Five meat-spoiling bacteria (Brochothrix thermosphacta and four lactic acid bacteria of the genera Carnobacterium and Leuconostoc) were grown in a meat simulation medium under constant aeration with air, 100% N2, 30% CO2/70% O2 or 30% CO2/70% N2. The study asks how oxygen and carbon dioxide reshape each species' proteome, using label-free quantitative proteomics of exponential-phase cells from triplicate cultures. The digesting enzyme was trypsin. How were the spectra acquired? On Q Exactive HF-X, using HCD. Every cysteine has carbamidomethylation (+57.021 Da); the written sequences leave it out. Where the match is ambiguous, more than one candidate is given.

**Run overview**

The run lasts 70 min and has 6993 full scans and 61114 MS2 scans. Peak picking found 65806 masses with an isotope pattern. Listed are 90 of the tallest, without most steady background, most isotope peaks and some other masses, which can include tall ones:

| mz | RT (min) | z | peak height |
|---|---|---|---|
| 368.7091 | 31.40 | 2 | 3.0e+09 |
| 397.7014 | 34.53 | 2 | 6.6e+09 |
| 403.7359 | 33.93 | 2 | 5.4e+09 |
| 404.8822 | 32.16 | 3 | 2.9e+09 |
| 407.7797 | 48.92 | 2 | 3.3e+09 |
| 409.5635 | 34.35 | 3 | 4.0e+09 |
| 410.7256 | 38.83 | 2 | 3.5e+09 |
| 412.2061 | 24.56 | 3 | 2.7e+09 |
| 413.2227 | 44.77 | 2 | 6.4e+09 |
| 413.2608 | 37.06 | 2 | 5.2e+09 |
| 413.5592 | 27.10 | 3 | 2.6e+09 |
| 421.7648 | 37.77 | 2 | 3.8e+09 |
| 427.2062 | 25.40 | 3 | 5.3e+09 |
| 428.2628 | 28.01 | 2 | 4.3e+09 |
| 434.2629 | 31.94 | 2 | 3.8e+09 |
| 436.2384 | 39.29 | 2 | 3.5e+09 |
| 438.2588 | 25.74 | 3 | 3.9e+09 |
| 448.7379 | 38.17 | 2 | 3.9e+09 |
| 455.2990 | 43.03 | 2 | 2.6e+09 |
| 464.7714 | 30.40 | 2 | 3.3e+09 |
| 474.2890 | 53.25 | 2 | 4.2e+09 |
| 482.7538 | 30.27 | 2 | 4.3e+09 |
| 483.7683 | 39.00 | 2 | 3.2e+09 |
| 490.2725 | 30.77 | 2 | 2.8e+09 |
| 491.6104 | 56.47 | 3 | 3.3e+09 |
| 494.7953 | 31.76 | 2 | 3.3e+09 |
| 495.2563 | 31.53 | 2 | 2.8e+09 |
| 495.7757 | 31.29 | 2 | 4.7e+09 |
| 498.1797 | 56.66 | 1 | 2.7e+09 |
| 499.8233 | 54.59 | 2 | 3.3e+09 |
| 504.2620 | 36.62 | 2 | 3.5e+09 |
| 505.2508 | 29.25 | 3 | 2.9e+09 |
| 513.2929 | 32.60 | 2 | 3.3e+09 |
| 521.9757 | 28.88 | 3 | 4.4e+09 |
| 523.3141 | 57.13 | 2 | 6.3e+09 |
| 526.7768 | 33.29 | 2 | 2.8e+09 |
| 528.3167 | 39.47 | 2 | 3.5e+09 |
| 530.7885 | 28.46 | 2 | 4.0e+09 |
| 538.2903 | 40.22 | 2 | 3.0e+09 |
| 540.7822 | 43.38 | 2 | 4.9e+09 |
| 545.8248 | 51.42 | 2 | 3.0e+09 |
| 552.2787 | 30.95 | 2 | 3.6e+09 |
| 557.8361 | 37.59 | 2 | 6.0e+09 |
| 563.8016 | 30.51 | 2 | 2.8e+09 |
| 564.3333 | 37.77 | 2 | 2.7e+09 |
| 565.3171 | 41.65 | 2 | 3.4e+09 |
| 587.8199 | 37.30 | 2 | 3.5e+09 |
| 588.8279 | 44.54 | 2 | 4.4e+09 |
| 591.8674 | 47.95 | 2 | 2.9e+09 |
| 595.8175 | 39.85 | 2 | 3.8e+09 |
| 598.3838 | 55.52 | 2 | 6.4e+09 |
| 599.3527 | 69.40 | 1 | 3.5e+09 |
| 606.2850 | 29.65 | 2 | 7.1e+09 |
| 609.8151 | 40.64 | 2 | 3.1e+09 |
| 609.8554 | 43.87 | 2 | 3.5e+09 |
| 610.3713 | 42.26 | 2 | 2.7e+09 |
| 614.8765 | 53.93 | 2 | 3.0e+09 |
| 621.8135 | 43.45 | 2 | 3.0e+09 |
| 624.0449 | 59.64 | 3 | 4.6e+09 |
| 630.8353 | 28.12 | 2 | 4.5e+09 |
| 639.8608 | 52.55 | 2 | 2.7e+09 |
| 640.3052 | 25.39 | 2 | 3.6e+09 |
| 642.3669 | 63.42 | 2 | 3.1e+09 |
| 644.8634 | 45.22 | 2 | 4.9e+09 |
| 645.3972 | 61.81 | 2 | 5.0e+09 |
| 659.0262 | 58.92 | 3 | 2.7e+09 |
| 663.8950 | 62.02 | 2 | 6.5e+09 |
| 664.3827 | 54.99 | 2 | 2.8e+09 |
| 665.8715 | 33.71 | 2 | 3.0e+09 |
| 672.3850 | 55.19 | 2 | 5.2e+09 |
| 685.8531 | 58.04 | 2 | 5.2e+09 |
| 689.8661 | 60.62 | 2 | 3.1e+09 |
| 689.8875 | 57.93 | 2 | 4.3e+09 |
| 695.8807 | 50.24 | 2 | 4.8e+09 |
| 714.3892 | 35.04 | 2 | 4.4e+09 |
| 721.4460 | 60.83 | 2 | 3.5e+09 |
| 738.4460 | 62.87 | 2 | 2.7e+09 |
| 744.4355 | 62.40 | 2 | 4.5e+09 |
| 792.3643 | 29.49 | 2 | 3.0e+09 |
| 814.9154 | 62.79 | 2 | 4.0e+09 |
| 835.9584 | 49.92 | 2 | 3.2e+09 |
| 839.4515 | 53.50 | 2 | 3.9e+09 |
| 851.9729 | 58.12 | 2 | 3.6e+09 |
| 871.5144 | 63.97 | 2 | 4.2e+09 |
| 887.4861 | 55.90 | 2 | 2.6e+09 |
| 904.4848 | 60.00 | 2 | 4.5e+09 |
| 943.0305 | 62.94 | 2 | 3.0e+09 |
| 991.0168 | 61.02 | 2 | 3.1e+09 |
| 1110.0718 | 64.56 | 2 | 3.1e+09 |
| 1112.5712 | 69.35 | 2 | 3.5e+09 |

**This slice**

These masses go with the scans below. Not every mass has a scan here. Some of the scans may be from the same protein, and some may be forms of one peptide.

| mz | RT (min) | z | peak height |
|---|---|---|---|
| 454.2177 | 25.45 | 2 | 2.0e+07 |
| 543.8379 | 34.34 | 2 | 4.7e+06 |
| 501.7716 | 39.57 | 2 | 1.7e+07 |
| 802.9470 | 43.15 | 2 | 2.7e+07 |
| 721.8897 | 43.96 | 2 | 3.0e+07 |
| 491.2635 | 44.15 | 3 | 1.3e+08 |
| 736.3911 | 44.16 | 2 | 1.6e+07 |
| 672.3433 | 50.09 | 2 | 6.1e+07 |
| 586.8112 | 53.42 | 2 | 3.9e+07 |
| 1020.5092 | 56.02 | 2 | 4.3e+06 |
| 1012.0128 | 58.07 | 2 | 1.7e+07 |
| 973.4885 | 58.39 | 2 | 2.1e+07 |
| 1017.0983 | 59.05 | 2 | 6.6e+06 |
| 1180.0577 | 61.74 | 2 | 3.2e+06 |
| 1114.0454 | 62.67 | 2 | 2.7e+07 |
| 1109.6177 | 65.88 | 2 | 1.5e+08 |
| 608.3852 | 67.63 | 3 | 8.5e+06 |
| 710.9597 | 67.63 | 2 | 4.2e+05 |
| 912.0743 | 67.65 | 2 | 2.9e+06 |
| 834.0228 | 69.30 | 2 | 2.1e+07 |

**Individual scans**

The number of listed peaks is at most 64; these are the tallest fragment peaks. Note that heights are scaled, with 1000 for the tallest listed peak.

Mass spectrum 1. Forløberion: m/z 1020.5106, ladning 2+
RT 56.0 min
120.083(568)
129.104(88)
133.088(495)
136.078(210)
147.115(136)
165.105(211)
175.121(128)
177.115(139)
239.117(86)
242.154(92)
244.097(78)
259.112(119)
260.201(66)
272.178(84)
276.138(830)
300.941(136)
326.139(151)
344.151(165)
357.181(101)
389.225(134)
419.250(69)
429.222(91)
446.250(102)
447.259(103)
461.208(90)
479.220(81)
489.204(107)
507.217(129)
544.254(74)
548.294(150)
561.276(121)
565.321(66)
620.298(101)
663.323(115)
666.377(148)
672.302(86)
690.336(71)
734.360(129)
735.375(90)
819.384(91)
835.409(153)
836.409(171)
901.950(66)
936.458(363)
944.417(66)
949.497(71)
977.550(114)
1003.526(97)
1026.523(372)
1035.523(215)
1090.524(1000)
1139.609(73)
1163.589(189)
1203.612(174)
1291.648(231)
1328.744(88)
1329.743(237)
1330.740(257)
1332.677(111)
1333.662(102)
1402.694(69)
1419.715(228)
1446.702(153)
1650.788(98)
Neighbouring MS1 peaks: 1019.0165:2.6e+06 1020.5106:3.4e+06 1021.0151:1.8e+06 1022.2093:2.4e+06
Possible identities:
1. FQLGFNELPEEEQM(+15.99)ALK picked at isotope +1: confident, 99%
Ions assigned:
| m/z | ion |
|---|---|
| 120.083 | imm F |
| 129.104 | y1-H2O+ |
| 147.115 | y1+ |
| 259.112 | b2-NH3+ |
| 260.201 | y2+ |
| 276.138 | b2+ |
| 357.181 | int NEL |
| 389.225 | b3+ |
| 429.222 | b4-NH3+ |
| 446.250 | b4+ |
| 690.336 | b6-NH3+ |
| 735.375 | y6+ |
| 819.384 | b7-NH3+ |
| 836.409 | b7+ |
| 949.497 | b8+ |
| 1026.523 | y9-CH4SO+ |
| 1090.524 | y9+ |
| 1139.609 | y10-CH4SO+ |
| 1203.612 | y10+ |
| 1446.702 | y12+ |
| 1650.788 | y14+ |

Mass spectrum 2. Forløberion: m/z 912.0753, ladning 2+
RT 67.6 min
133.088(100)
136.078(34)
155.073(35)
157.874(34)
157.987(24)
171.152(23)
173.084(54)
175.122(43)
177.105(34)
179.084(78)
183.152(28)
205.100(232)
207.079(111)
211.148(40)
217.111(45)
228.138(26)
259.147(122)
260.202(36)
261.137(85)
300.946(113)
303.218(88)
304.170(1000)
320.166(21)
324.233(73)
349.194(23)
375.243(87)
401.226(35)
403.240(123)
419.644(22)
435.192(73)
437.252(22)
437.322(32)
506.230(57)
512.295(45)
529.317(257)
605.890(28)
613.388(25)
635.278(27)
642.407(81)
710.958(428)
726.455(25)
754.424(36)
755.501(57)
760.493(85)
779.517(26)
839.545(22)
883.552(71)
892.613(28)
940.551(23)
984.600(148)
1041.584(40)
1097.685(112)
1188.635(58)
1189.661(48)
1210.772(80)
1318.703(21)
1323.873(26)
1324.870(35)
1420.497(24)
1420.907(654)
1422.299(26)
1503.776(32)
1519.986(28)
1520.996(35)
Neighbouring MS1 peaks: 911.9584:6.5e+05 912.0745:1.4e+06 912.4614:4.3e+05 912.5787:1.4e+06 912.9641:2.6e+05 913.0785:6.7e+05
Possible identities:
1. GFVVPILLTQLLPEKR: confident, 99%
Ions assigned:
| m/z | ion |
|---|---|
| 175.122 | y1+ |
| 177.105 | a2+ |
| 183.152 | int PI-CO |
| 205.100 | b2+ |
| 211.148 | int PI |
| 303.218 | y2+ |
| 304.170 | b3+ |
| 324.233 | int PIL |
| 375.243 | a4+ |
| 403.240 | b4+ |
| 437.322 | int PILL |
| 512.295 | y4-NH3+ |
| 529.317 | y4+ |
| 605.890 | y10++ |
| 613.388 | b6+ |
| 642.407 | y5+ |
| 710.958 | y12++ |
| 760.493 | y13++ |
| 839.545 | b8+ |
| 883.552 | y7+ |
| 984.600 | y8+ |
| 1097.685 | y9+ |
| 1210.772 | y10+ |
| 1323.873 | y11+ |
| 1324.870 | y11+ 13C |
| 1420.907 | y12+ |
| 1519.986 | y13+ |
| 1520.996 | y13+ 13C |

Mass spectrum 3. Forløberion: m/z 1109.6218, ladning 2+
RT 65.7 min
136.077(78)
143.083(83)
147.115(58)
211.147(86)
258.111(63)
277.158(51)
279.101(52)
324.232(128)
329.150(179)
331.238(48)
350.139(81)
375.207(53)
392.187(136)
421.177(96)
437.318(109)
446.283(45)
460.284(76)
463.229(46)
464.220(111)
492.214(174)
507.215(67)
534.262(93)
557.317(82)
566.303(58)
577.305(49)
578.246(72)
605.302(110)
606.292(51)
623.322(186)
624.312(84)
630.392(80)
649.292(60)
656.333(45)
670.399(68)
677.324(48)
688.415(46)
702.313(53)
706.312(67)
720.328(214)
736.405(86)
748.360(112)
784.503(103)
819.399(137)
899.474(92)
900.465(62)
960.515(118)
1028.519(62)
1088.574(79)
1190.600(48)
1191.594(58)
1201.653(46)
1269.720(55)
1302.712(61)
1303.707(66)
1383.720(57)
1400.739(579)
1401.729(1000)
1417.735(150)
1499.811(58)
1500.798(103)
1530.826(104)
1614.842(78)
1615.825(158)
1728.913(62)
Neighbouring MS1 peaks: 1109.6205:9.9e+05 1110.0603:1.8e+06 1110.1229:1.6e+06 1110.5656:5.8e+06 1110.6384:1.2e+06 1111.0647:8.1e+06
Possible identities:
1. VFGGLTLLDTLQSQDGIEALK: probable, 90%
Ions assigned:
| m/z | ion |
|---|---|
| 147.115 | y1+ |
| 331.238 | y3+ |
| 460.284 | y4+ |
| 557.317 | b6-H2O+ |
| 630.392 | y6+ |
| 670.399 | b7-H2O+ |
| 688.415 | b7+ |
| 960.515 | y9+ |
| 1088.574 | y10+ |
| 1201.653 | y11+ |
| 1302.712 | y12+ |
| 1303.707 | y12+ 13C |
| 1417.735 | y13+ |
| 1530.826 | y14+ |
Apparently also in the isolation window: AAADYLDVPLYQYLGGFNTK, 2+, precursor 1110.07. Ions: b2+ 143.083, b4+ 329.150, b5+ 492.214, y5+ 566.303, b6+ 605.302, y6+ 623.322, b7+ 720.328, y7+ 736.405, b8+ 819.399, y8+ 899.474, y10+ 1190.600, y12+ 1400.739, y13+ 1499.811, y14+ 1614.842

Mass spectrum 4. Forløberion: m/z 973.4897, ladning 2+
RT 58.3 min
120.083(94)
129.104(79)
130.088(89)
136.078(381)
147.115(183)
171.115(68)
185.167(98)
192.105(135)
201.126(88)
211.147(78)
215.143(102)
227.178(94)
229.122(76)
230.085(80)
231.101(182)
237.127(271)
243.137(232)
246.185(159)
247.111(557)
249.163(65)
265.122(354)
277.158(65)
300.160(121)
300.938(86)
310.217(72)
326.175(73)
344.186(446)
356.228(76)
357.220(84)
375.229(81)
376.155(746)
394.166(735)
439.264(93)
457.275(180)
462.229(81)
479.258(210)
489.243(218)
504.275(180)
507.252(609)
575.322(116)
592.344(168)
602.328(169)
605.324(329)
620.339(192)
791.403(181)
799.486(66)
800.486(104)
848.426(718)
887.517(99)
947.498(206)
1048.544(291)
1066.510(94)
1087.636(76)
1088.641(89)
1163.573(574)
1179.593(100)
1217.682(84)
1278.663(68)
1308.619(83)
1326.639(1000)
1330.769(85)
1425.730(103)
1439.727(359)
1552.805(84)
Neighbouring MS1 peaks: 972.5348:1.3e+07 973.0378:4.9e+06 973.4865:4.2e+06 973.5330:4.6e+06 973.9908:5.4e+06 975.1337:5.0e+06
Possible identities:
1. YTELLYDTVGWTEEVK: confident, 99%
Ions assigned:
| m/z | ion |
|---|---|
| 129.104 | y1-H2O+ |
| 130.088 | y1-NH3+ |
| 136.078 | imm Y |
| 147.115 | y1+ |
| 201.126 | int TV |
| 215.143 | int EL-CO |
| 227.178 | int LL |
| 229.122 | int EV |
| 231.101 | int TE |
| 237.127 | a2+ |
| 243.137 | int EL |
| 246.185 | y2+ |
| 247.111 | b2-H2O+ |
| 249.163 | int LY-CO |
| 265.122 | b2+ |
| 277.158 | int LY |
| 326.175 | int TEL-H2O |
| 344.186 | int TEL |
| 357.220 | y3-H2O+ |
| 375.229 | y3+ |
| 376.155 | b3-H2O+ |
| 394.166 | b3+ |
| 457.275 | int TELL |
| 479.258 | a4+ |
| 489.243 | b4-H2O+ |
| 504.275 | y4+ |
| 507.252 | b4+ |
| 592.344 | a5+ |
| 602.328 | b5-H2O+ |
| 605.324 | y5+ |
| 620.339 | b5+ |
| 791.403 | y6+ |
| 848.426 | y7+ |
| 947.498 | y8+ |
| 1048.544 | y9+ |
| 1163.573 | y10+ |
| 1308.619 | y11-H2O+ |
| 1326.639 | y11+ |
| 1439.727 | y12+ |
| 1552.805 | y13+ |

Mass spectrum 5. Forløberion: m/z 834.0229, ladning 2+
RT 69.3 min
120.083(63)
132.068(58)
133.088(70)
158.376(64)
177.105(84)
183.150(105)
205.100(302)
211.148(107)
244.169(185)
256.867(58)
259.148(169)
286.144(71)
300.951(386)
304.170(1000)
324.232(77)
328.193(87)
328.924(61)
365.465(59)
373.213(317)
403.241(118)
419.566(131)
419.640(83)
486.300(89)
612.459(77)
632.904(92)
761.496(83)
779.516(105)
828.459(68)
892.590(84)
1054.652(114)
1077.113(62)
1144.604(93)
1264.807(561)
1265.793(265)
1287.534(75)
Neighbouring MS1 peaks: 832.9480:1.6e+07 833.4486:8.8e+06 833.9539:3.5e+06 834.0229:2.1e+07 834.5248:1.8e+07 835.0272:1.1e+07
Compared with scan 2, this peptide measures about 156.10 Da lighter. Recurring here: scan 2's b2+, b3+ and b4+. Shifted by that mass, divided by the ion's charge: that scan's y4+ to 373.213 (y3+ here), y5+ to 486.300 (y4+ here), y12+ to 1264.807 (y11+ here), y12++ to 632.904 (y11++ here).
Possible identities:
1. GFVVPILLTQLLPEK: probable, 90%
Ions assigned:
| m/z | ion |
|---|---|
| 120.083 | imm F |
| 177.105 | a2+ |
| 183.150 | int PI-CO |
| 205.100 | b2+ |
| 211.148 | int PI |
| 304.170 | b3+ |
| 324.232 | int PIL |
| 373.213 | y3+ |
| 403.241 | b4+ |
| 486.300 | y4+ |
| 632.904 | y11++ |
| 1264.807 | y11+ |

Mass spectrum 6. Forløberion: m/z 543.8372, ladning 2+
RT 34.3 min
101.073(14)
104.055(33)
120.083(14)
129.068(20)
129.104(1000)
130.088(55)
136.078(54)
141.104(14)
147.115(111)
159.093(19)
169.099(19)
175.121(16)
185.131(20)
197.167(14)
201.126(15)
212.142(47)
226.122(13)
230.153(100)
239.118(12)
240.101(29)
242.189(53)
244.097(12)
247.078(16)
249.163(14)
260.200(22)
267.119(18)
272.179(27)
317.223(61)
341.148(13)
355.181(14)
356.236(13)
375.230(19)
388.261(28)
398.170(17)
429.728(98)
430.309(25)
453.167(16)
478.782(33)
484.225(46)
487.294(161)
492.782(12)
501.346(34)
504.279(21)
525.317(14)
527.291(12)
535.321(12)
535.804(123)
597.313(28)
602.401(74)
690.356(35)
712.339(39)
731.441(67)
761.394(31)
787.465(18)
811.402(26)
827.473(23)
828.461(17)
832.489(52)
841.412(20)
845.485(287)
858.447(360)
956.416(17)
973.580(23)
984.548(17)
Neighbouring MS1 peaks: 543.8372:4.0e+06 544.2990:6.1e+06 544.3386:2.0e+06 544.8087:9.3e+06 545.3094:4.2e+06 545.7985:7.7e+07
Possible identities: unidentified

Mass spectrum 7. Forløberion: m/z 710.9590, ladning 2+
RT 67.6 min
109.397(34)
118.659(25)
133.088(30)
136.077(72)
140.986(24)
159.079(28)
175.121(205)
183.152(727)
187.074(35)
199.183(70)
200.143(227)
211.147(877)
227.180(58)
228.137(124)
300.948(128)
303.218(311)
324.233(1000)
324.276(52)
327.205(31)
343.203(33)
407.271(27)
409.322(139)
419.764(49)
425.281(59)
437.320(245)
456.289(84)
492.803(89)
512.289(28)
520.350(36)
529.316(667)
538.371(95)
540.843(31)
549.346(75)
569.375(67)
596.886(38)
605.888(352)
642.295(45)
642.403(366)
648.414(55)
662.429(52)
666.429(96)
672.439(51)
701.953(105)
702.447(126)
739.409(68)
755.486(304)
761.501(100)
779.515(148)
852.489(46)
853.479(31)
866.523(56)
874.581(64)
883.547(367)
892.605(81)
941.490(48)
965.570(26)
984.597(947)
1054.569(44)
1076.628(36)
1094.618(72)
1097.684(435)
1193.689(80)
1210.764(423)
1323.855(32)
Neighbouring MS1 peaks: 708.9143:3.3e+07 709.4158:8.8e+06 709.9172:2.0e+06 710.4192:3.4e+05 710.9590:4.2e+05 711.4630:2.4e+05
Against scan 2, this peptide measures about 402.23 Da lighter. The two peak together, so the shorter may have broken off the longer in the ion source. Recurring here: scan 2's y4+, y5+, y7+, y8+, y9+, y10+, y10++ and y11+. Shifted by that mass: that scan's b8+ to 437.320 (b4+ here).
Possible identities:
1. PILLTQLLPEKR: confident, 99%
Ions assigned:
| m/z | ion |
|---|---|
| 175.121 | y1+ |
| 183.152 | a2+ |
| 199.183 | int IL-CO |
| 211.147 | b2+ |
| 227.180 | int IL |
| 303.218 | y2+ |
| 324.233 | b3+ |
| 343.203 | int LTQ |
| 409.322 | a4+ |
| 437.320 | b4+ |
| 456.289 | int LLTQ |
| 492.803 | y8++ |
| 512.289 | y4-NH3+ |
| 529.316 | y4+ |
| 538.371 | b5+ |
| 549.346 | y9++ |
| 596.886 | y10-H2O++ |
| 605.888 | y10++ |
| 642.403 | y5+ |
| 648.414 | b6-H2O+ |
| 662.429 | y11++ |
| 666.429 | b6+ |
| 701.953 | prec-H2O++ |
| 702.447 | prec-NH3++ |
| 755.486 | y6+ |
| 761.501 | b7-H2O+ |
| 779.515 | b7+ |
| 866.523 | y7-NH3+ |
| 874.581 | b8-H2O+ |
| 883.547 | y7+ |
| 892.605 | b8+ |
| 984.597 | y8+ |
| 1097.684 | y9+ |
| 1210.764 | y10+ |
| 1323.855 | y11+ |

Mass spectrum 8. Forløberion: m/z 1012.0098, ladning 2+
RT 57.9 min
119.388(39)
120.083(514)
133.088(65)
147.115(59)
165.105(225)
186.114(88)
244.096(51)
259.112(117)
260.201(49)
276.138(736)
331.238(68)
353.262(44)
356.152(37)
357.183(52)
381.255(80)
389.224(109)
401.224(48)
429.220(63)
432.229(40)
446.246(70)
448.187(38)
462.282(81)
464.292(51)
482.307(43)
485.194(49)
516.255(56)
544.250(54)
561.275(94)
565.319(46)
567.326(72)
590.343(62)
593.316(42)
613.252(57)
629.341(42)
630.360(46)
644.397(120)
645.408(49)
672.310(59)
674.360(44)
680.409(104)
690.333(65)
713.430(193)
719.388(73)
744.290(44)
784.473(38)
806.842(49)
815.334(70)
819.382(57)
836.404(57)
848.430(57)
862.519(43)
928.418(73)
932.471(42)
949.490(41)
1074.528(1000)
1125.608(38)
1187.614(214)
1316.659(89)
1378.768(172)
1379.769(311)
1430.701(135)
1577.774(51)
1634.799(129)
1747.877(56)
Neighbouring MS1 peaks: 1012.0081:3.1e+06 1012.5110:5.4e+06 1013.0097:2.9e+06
Possible identities:
1. FQLGFNELPEEEQMALK: confident, 99%
Ions assigned:
| m/z | ion |
|---|---|
| 120.083 | imm F |
| 147.115 | y1+ |
| 244.096 | int NE |
| 259.112 | b2-NH3+ |
| 260.201 | y2+ |
| 276.138 | b2+ |
| 331.238 | y3+ |
| 356.152 | int PEE |
| 357.183 | int NEL |
| 389.224 | b3+ |
| 429.220 | b4-NH3+ |
| 432.229 | int LGFN |
| 446.246 | b4+ |
| 448.187 | int GFNE |
| 462.282 | y4+ |
| 485.194 | int PEEE |
| 565.319 | a5+ |
| 590.343 | y5+ |
| 593.316 | b5+ |
| 613.252 | int PEEEQ |
| 690.333 | b6-NH3+ |
| 719.388 | y6+ |
| 819.382 | b7-NH3+ |
| 836.404 | b7+ |
| 848.430 | y7+ |
| 932.471 | b8-NH3+ |
| 949.490 | b8+ |
| 1074.528 | y9+ |
| 1187.614 | y10+ |
| 1316.659 | y11+ |
| 1430.701 | y12+ |
| 1577.774 | y13+ |
| 1634.799 | y14+ |
| 1747.877 | y15+ |

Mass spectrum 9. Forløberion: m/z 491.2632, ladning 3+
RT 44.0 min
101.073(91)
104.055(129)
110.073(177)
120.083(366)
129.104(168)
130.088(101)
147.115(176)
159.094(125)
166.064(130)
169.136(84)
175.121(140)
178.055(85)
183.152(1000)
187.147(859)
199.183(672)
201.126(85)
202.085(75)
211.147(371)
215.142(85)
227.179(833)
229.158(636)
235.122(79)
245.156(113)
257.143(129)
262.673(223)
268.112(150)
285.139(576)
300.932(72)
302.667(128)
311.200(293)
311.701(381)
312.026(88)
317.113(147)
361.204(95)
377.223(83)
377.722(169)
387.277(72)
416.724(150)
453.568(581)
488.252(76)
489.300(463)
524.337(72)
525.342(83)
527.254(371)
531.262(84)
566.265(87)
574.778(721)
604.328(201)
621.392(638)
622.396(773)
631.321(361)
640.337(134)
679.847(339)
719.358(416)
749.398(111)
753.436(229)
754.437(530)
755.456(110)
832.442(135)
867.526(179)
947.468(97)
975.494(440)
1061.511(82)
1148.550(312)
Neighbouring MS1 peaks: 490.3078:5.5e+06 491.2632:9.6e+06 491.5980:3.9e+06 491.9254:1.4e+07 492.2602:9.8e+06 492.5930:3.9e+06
Possible identities:
1. IPISNDLDDWRK: confident, 99%
Ions assigned:
| m/z | ion |
|---|---|
| 129.104 | y1-H2O+ |
| 130.088 | y1-NH3+ |
| 147.115 | y1+ |
| 159.094 | imm W |
| 183.152 | a2+ |
| 211.147 | b2+ |
| 245.156 | y3++ |
| 302.667 | y4++ |
| 317.113 | int SND |
| 416.724 | y6++ |
| 453.568 | y11+++ |
| 489.300 | y3+ |
| 527.254 | int PISND |
| 531.262 | y8++ |
| 566.265 | y9-NH3++ |
| 574.778 | y9++ |
| 604.328 | y4+ |
| 631.321 | y10++ |
| 640.337 | b6+ |
| 679.847 | y11++ |
| 719.358 | y5+ |
| 832.442 | y6+ |
| 947.468 | y7+ |
| 1061.511 | y8+ |
| 1148.550 | y9+ |

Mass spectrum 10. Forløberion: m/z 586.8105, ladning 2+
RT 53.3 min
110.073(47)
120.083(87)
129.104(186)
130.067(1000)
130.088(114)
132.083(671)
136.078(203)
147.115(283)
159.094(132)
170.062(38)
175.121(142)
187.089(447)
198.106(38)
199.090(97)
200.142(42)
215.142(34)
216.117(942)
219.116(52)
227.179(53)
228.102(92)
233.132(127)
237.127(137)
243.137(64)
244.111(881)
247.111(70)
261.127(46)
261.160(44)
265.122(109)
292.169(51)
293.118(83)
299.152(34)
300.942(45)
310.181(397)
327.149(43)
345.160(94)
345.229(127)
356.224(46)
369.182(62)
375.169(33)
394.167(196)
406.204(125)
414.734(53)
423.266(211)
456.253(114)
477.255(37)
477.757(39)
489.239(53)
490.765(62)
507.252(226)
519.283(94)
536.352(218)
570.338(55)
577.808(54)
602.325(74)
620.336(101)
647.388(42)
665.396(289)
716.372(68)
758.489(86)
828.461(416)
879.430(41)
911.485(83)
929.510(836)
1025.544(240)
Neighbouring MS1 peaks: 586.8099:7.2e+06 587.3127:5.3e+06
Possible identities:
1. GWTYELLYK: confident, 99%
Ions assigned:
| m/z | ion |
|---|---|
| 129.104 | y1-H2O+ |
| 130.088 | y1-NH3+ |
| 136.078 | imm Y |
| 147.115 | y1+ |
| 159.094 | imm W |
| 215.142 | int EL-CO |
| 216.117 | a2+ |
| 227.179 | int LL |
| 237.127 | int TY-CO |
| 243.137 | int EL |
| 244.111 | b2+ |
| 247.111 | int TY-H2O |
| 265.122 | int TY |
| 292.169 | y2-H2O+ |
| 293.118 | int YE |
| 310.181 | y2+ |
| 327.149 | b3-H2O+ |
| 345.160 | b3+ |
| 356.224 | int ELL |
| 394.167 | int TYE |
| 406.204 | int YEL |
| 414.734 | y6++ |
| 423.266 | y3+ |
| 456.253 | y7-H2O++ |
| 507.252 | int TYEL |
| 536.352 | y4+ |
| 577.808 | prec-H2O++ |
| 647.388 | y5-H2O+ |
| 665.396 | y5+ |
| 828.461 | y6+ |
| 929.510 | y7+ |

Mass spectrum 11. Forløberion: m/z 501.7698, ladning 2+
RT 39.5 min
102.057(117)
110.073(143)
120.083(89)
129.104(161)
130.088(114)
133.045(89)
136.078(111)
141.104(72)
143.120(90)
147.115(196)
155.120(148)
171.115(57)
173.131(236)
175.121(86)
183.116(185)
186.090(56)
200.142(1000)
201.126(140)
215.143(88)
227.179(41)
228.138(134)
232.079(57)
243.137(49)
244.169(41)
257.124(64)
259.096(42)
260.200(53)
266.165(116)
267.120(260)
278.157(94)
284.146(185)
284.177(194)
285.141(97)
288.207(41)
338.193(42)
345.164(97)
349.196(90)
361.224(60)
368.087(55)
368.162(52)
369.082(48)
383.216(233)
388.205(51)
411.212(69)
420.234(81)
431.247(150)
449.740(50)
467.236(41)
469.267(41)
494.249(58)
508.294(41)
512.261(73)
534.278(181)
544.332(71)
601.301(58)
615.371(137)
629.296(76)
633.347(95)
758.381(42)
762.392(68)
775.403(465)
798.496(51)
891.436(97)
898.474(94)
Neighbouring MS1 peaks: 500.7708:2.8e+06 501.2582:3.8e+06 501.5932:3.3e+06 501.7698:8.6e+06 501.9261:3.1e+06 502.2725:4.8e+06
Possible identities:
1. NICAIFHK: confident, 99%
Ions assigned:
| m/z | ion |
|---|---|
| 110.073 | imm H |
| 120.083 | imm F |
| 129.104 | y1-H2O+ |
| 130.088 | y1-NH3+ |
| 133.045 | imm C(cam) |
| 147.115 | y1+ |
| 200.142 | a2+ |
| 228.138 | b2+ |
| 266.165 | y2-H2O+ |
| 284.177 | y2+ |
| 345.164 | int ICA |
| 388.205 | y6++ |
| 431.247 | y3+ |
| 544.332 | y4+ |
| 615.371 | y5+ |
| 758.381 | y6-NH3+ |
| 775.403 | y6+ |

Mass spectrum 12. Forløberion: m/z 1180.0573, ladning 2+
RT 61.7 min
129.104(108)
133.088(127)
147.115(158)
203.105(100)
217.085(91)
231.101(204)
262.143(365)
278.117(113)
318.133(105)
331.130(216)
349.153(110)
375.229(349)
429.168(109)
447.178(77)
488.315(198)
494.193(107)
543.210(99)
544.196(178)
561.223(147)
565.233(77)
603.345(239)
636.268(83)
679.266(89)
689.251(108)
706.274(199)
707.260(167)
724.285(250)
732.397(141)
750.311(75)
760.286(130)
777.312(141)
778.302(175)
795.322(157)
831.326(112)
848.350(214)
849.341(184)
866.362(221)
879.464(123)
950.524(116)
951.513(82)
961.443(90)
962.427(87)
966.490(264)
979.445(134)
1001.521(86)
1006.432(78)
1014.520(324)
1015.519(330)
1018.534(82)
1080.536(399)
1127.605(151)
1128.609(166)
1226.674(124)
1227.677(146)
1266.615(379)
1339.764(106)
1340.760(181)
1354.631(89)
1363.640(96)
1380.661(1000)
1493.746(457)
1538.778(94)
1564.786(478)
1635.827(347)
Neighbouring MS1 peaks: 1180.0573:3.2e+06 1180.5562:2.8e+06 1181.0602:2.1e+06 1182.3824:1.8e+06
Possible identities:
1. TESENYAAINWNSFEDIIDK: confident, 99%
Ions assigned:
| m/z | ion |
|---|---|
| 129.104 | y1-H2O+ |
| 147.115 | y1+ |
| 203.105 | a2+ |
| 217.085 | int ES |
| 231.101 | b2+ |
| 262.143 | y2+ |
| 278.117 | int NY |
| 318.133 | b3+ |
| 331.130 | int SEN |
| 349.153 | int NYA |
| 375.229 | y3+ |
| 429.168 | b4-H2O+ |
| 447.178 | b4+ |
| 488.315 | y4+ |
| 494.193 | int SENY |
| 543.210 | b5-H2O+ |
| 544.196 | b5-NH3+ |
| 561.223 | b5+ |
| 603.345 | y5+ |
| 706.274 | b6-H2O+ |
| 707.260 | b6-NH3+ |
| 724.285 | b6+ |
| 777.312 | b7-H2O+ |
| 778.302 | b7-NH3+ |
| 795.322 | b7+ |
| 848.350 | b8-H2O+ |
| 849.341 | b8-NH3+ |
| 866.362 | b8+ |
| 879.464 | y7+ |
| 961.443 | b9-H2O+ |
| 962.427 | b9-NH3+ |
| 966.490 | y8+ |
| 979.445 | b9+ |
| 1080.536 | y9+ |
| 1266.615 | y10+ |
| 1363.640 | y11-NH3+ |
| 1380.661 | y11+ |
| 1493.746 | y12+ |
| 1564.786 | y13+ |
| 1635.827 | y14+ |

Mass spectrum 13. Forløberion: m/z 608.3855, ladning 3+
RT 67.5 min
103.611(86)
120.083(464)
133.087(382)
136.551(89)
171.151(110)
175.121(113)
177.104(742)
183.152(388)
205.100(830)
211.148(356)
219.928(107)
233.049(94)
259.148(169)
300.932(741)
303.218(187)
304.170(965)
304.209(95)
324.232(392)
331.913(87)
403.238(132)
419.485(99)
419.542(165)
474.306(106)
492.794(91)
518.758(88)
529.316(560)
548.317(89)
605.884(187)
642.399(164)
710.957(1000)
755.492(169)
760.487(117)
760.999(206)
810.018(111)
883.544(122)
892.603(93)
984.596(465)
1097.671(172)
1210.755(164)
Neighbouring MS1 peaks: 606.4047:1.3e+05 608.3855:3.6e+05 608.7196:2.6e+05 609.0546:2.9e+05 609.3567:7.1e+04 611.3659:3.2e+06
The same neutral mass as scan 2, at another charge and at about the same time. The peaks in common include scan 2's y5+, y7+, y8+, y9+, y10+, y10++, y12++ and y13++.
Possible identities:
1. GFVVPILLTQLLPEKR: confident, 99%
Ions assigned:
| m/z | ion |
|---|---|
| 120.083 | imm F |
| 175.121 | y1+ |
| 177.104 | a2+ |
| 183.152 | int PI-CO |
| 205.100 | b2+ |
| 211.148 | int PI |
| 303.218 | y2+ |
| 304.170 | b3+ |
| 324.232 | int PIL |
| 403.238 | b4+ |
| 492.794 | y8++ |
| 529.316 | y4+ |
| 605.884 | y10++ |
| 642.399 | y5+ |
| 710.957 | y12++ |
| 755.492 | y6+ |
| 760.487 | y13++ |
| 810.018 | y14++ |
| 883.544 | y7+ |
| 984.596 | y8+ |
| 1097.671 | y9+ |
| 1210.755 | y10+ |

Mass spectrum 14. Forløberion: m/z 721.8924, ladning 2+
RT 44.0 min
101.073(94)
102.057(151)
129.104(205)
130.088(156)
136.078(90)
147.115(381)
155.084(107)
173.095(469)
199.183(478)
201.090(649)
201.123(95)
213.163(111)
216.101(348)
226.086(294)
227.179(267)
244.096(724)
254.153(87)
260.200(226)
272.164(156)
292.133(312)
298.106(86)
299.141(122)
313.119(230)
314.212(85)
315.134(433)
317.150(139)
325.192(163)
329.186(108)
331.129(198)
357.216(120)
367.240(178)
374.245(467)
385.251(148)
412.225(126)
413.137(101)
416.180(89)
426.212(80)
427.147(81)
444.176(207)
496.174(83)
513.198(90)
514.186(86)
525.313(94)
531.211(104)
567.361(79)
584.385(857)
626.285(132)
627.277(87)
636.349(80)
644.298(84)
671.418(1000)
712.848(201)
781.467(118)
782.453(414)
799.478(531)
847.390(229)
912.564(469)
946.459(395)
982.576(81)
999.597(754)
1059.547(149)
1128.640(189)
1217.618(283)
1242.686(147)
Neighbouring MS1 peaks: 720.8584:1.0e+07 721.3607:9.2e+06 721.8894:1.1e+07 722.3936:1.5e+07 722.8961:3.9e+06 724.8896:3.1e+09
Possible identities:
1. AENESLQSPINLK: probable, 90%
Ions assigned:
| m/z | ion |
|---|---|
| 101.073 | imm Q |
| 102.057 | imm E |
| 129.104 | y1-H2O+ |
| 130.088 | y1-NH3+ |
| 147.115 | y1+ |
| 173.095 | a2+ |
| 201.090 | b2+ |
| 216.101 | int QS |
| 226.086 | int EN-H2O |
| 244.096 | int EN |
| 260.200 | y2+ |
| 298.106 | b3-NH3+ |
| 313.119 | int NES-H2O |
| 315.134 | b3+ |
| 325.192 | int PIN |
| 329.186 | int SLQ |
| 331.129 | int NES |
| 357.216 | y3-NH3+ |
| 374.245 | y3+ |
| 412.225 | int SPIN |
| 444.176 | b4+ |
| 513.198 | b5-H2O+ |
| 514.186 | b5-NH3+ |
| 531.211 | b5+ |
| 567.361 | y5-NH3+ |
| 584.385 | y5+ |
| 626.285 | b6-H2O+ |
| 627.277 | b6-NH3+ |
| 644.298 | b6+ |
| 671.418 | y6+ |
| 781.467 | y7-H2O+ |
| 782.453 | y7-NH3+ |
| 799.478 | y7+ |
| 912.564 | y8+ |
| 982.576 | y9-NH3+ |
| 999.597 | y9+ |
| 1128.640 | y10+ |
| 1242.686 | y11+ |
Apparently also in the isolation window: LLSAIVEQQADEK, 2+, precursor 722.40. Ions: b2+ 227.179, b3+ 314.212, b4+ 385.251, y7+ 847.390, y8+ 946.459, y9+ 1059.547, y11+ 1217.618

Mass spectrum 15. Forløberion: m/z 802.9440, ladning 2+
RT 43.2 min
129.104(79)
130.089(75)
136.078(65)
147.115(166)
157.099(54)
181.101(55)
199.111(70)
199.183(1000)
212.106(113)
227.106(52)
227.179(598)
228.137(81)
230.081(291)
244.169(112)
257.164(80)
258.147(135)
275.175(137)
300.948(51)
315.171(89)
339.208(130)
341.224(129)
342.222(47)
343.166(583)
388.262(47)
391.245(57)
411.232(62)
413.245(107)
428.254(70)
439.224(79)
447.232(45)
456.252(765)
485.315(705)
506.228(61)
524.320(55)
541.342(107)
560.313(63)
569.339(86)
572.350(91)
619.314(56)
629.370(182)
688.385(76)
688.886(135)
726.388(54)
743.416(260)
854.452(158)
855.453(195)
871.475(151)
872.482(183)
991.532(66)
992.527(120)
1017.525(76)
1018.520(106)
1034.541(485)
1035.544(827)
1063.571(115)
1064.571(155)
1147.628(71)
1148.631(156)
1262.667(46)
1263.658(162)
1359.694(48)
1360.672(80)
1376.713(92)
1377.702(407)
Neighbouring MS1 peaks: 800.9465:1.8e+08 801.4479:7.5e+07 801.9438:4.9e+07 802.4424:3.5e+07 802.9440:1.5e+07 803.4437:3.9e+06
Possible identities:
1. IINDIYQNGSPLQK picked at isotope +2: confident, 99%
Ions assigned:
| m/z | ion |
|---|---|
| 129.104 | y1-H2O+ |
| 130.089 | y1-NH3+ |
| 136.078 | imm Y |
| 147.115 | y1+ |
| 199.183 | a2+ |
| 227.179 | b2+ |
| 228.137 | int IN |
| 230.081 | int ND |
| 257.164 | y2-H2O+ |
| 258.147 | y2-NH3+ |
| 275.175 | y2+ |
| 339.208 | int PLQ |
| 341.224 | b3+ |
| 343.166 | int IND |
| 388.262 | y3+ |
| 428.254 | a4+ |
| 439.224 | b4-NH3+ |
| 456.252 | b4+ |
| 485.315 | y4+ |
| 506.228 | int NDIY |
| 541.342 | a5+ |
| 569.339 | b5+ |
| 572.350 | y5+ |
| 629.370 | y6+ |
| 726.388 | y7-NH3+ |
| 743.416 | y7+ |
| 854.452 | y8-NH3+ |
| 855.453 | y8-NH3+ 13C |
| 871.475 | y8+ |
| 872.482 | y8+ 13C |
| 1034.541 | y9+ |
| 1035.544 | y9+ 13C |
| 1147.628 | y10+ |
| 1148.631 | y10+ 13C |
| 1262.667 | y11+ |
| 1376.713 | y12+ |

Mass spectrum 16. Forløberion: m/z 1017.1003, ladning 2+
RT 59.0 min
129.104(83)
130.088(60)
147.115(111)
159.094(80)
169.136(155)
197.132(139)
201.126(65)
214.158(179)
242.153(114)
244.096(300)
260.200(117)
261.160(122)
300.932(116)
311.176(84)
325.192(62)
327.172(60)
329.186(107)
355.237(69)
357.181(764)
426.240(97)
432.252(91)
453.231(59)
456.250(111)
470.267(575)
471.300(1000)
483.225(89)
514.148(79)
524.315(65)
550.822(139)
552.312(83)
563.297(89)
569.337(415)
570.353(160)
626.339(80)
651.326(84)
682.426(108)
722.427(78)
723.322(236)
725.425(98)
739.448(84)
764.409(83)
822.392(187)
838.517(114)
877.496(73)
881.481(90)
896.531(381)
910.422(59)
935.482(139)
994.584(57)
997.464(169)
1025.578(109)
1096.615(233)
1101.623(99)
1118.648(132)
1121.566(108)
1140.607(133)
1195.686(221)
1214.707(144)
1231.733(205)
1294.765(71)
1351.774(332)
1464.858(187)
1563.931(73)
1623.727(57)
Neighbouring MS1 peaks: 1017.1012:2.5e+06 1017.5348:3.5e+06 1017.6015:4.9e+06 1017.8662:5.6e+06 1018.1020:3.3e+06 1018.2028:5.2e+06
Possible identities:
1. NELLVIGVVAEPTQVPLNK: confident, 99%
Ions assigned:
| m/z | ion |
|---|---|
| 129.104 | y1-H2O+ |
| 130.088 | y1-NH3+ |
| 147.115 | y1+ |
| 169.136 | int VP-CO |
| 197.132 | int VP |
| 244.096 | b2+ |
| 261.160 | y2+ |
| 325.192 | int QVP |
| 327.172 | int PTQ |
| 329.186 | a3+ |
| 357.181 | b3+ |
| 426.240 | int PTQV |
| 470.267 | b4+ |
| 471.300 | y4+ |
| 552.312 | b5-NH3+ |
| 569.337 | b5+ |
| 682.426 | b6+ |
| 739.448 | b7+ |
| 838.517 | b8+ |
| 896.531 | y8+ |
| 1025.578 | y9+ |
| 1096.615 | y10+ |
| 1195.686 | y11+ |
| 1294.765 | y12+ |
| 1351.774 | y13+ |
| 1464.858 | y14+ |
| 1563.931 | y15+ |

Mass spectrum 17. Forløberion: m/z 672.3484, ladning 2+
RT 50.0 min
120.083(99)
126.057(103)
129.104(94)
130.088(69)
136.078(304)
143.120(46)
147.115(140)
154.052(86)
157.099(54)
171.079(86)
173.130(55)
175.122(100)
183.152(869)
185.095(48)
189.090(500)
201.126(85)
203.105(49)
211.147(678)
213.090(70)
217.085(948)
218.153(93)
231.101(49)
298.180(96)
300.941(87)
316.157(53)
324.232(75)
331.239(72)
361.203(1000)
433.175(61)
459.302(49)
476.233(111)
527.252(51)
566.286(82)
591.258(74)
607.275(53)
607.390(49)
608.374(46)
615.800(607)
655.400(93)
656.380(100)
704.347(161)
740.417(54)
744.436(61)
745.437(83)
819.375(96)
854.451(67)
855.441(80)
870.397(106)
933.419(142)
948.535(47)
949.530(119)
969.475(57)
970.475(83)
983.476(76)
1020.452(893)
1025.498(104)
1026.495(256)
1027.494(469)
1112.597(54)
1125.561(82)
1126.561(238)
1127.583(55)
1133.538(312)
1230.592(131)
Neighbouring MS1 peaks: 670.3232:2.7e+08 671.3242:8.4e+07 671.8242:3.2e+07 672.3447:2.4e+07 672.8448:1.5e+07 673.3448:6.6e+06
Against scan 9, the neutral mass is about 128.09 Da lighter. Recurring here: that scan's b2+. Shifted by that mass: scan 9's y4+ to 476.233 (y3+ here), y5+ to 591.258 (y4+ here), y6+ to 704.347 (y5+ here), y7+ to 819.375 (y6+ here), y8+ to 933.419 (y7+ here).
Possible identities:
1. IPISNDLDDWR: probable, 90%
Ions assigned:
| m/z | ion |
|---|---|
| 173.130 | int IS-CO |
| 175.122 | y1+ |
| 183.152 | a2+ |
| 201.126 | int IS |
| 211.147 | b2+ |
| 298.180 | int PIS |
| 324.232 | b3+ |
| 361.203 | y2+ |
| 476.233 | y3+ |
| 527.252 | int PISND |
| 591.258 | y4+ |
| 615.800 | y10++ |
| 704.347 | y5+ |
| 819.375 | y6+ |
| 933.419 | y7+ |
| 983.476 | b9+ |
| 1020.452 | y8+ |
| 1133.538 | y9+ |
| 1230.592 | y10+ |

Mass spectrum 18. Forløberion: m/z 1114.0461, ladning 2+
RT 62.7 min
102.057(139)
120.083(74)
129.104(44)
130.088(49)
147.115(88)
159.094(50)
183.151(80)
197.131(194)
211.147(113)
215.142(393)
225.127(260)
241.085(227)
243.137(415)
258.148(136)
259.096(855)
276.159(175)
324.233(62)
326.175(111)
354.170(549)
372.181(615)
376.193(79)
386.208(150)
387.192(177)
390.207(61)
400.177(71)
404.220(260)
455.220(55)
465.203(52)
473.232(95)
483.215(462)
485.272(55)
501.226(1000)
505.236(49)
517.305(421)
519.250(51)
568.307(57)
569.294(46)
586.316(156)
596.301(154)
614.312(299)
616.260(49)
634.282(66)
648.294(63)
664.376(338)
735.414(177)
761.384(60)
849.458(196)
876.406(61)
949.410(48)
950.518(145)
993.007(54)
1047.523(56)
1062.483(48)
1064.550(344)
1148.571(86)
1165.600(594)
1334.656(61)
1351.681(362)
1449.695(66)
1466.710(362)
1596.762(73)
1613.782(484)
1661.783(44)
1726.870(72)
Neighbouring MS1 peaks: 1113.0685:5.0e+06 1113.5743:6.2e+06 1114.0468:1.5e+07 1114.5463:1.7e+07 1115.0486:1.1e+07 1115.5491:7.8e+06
Possible identities:
1. EIEEIFDWTNTNAFLQEK: confident, 99%
Ions assigned:
| m/z | ion |
|---|---|
| 102.057 | a1+ |
| 120.083 | imm F |
| 129.104 | y1-H2O+ |
| 130.088 | y1-NH3+ |
| 147.115 | y1+ |
| 159.094 | imm W |
| 215.142 | a2+ |
| 225.127 | b2-H2O+ |
| 241.085 | int EE-H2O |
| 243.137 | b2+ |
| 258.148 | y2-H2O+ |
| 259.096 | int EE |
| 276.159 | y2+ |
| 354.170 | b3-H2O+ |
| 372.181 | b3+ |
| 376.193 | int IFD |
| 386.208 | y3-H2O+ |
| 387.192 | y3-NH3+ |
| 390.207 | int EIF |
| 404.220 | y3+ |
| 473.232 | a4+ |
| 483.215 | b4-H2O+ |
| 501.226 | b4+ |
| 505.236 | int EIFD |
| 517.305 | y4+ |
| 519.250 | int EEIF |
| 586.316 | a5+ |
| 596.301 | b5-H2O+ |
| 614.312 | b5+ |
| 664.376 | y5+ |
| 735.414 | y6+ |
| 761.384 | b6+ |
| 849.458 | y7+ |
| 876.406 | b7+ |
| 1047.523 | y9-NH3+ |
| 1062.483 | b8+ |
| 1064.550 | y9+ |
| 1148.571 | y10-NH3+ |
| 1165.600 | y10+ |
| 1334.656 | y11-NH3+ |
| 1351.681 | y11+ |
| 1449.695 | y12-NH3+ |
| 1466.710 | y12+ |
| 1596.762 | y13-NH3+ |
| 1613.782 | y13+ |
| 1726.870 | y14+ |

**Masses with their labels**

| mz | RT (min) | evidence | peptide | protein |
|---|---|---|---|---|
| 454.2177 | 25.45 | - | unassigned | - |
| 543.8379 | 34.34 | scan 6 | unassigned | - |
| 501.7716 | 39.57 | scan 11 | NICAIFHK | Carbonic anhydrase (A0A5F0MC19) |
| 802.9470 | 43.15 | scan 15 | IINDIYQNGSPLQK picked at isotope +2 | nrdF |
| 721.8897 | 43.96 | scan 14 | AENESLQSPINLK | Carbonic anhydrase (A0A5F0MC19) |
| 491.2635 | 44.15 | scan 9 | IPISNDLDDWRK | nrdF |
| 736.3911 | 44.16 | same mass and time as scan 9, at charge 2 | IPISNDLDDWRK | nrdF |
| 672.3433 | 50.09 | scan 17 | IPISNDLDDWR | nrdF |
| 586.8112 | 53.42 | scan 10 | GWTYELLYK | nrdF |
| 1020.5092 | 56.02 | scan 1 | FQLGFNELPEEEQM(+15.99)ALK picked at isotope +1 | nrdF |
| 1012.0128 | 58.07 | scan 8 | FQLGFNELPEEEQMALK | nrdF |
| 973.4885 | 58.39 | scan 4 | YTELLYDTVGWTEEVK | nrdF |
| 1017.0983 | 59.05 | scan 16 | NELLVIGVVAEPTQVPLNK | Carbonic anhydrase (A0A5F0MC19) |
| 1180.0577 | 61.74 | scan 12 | TESENYAAINWNSFEDIIDK | nrdF |
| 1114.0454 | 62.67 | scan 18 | EIEEIFDWTNTNAFLQEK | nrdF |
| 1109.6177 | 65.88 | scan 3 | VFGGLTLLDTLQSQDGIEALK | nrdF |
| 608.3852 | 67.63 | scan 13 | GFVVPILLTQLLPEKR | Carbonic anhydrase (A0A5F0MC19) |
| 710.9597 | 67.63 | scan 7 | PILLTQLLPEKR | Carbonic anhydrase (A0A5F0MC19) |
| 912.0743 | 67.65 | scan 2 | GFVVPILLTQLLPEKR | Carbonic anhydrase (A0A5F0MC19) |
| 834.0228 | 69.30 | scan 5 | GFVVPILLTQLLPEK | Carbonic anhydrase (A0A5F0MC19) |

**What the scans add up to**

- Scans 1, 3, 4, 8, 9, 10, 12, 15, 17 and 18: 9 peptides of Ribonucleoside-diphosphate reductase subunit beta (nrdF, A0A2R7ZUB4). These scans cover residues 2-21, 37-48, 60-80, 118-135, 138-151, 204-229 and 237-252 of its 319 residues.
- Scans 2, 5, 7, 11, 13, 14 and 16: 6 peptides of Carbonic anhydrase (CKN69_10070, A0A5F0MC19). These scans cover residues 19-39, 123-141 and 159-174 of its 235 residues.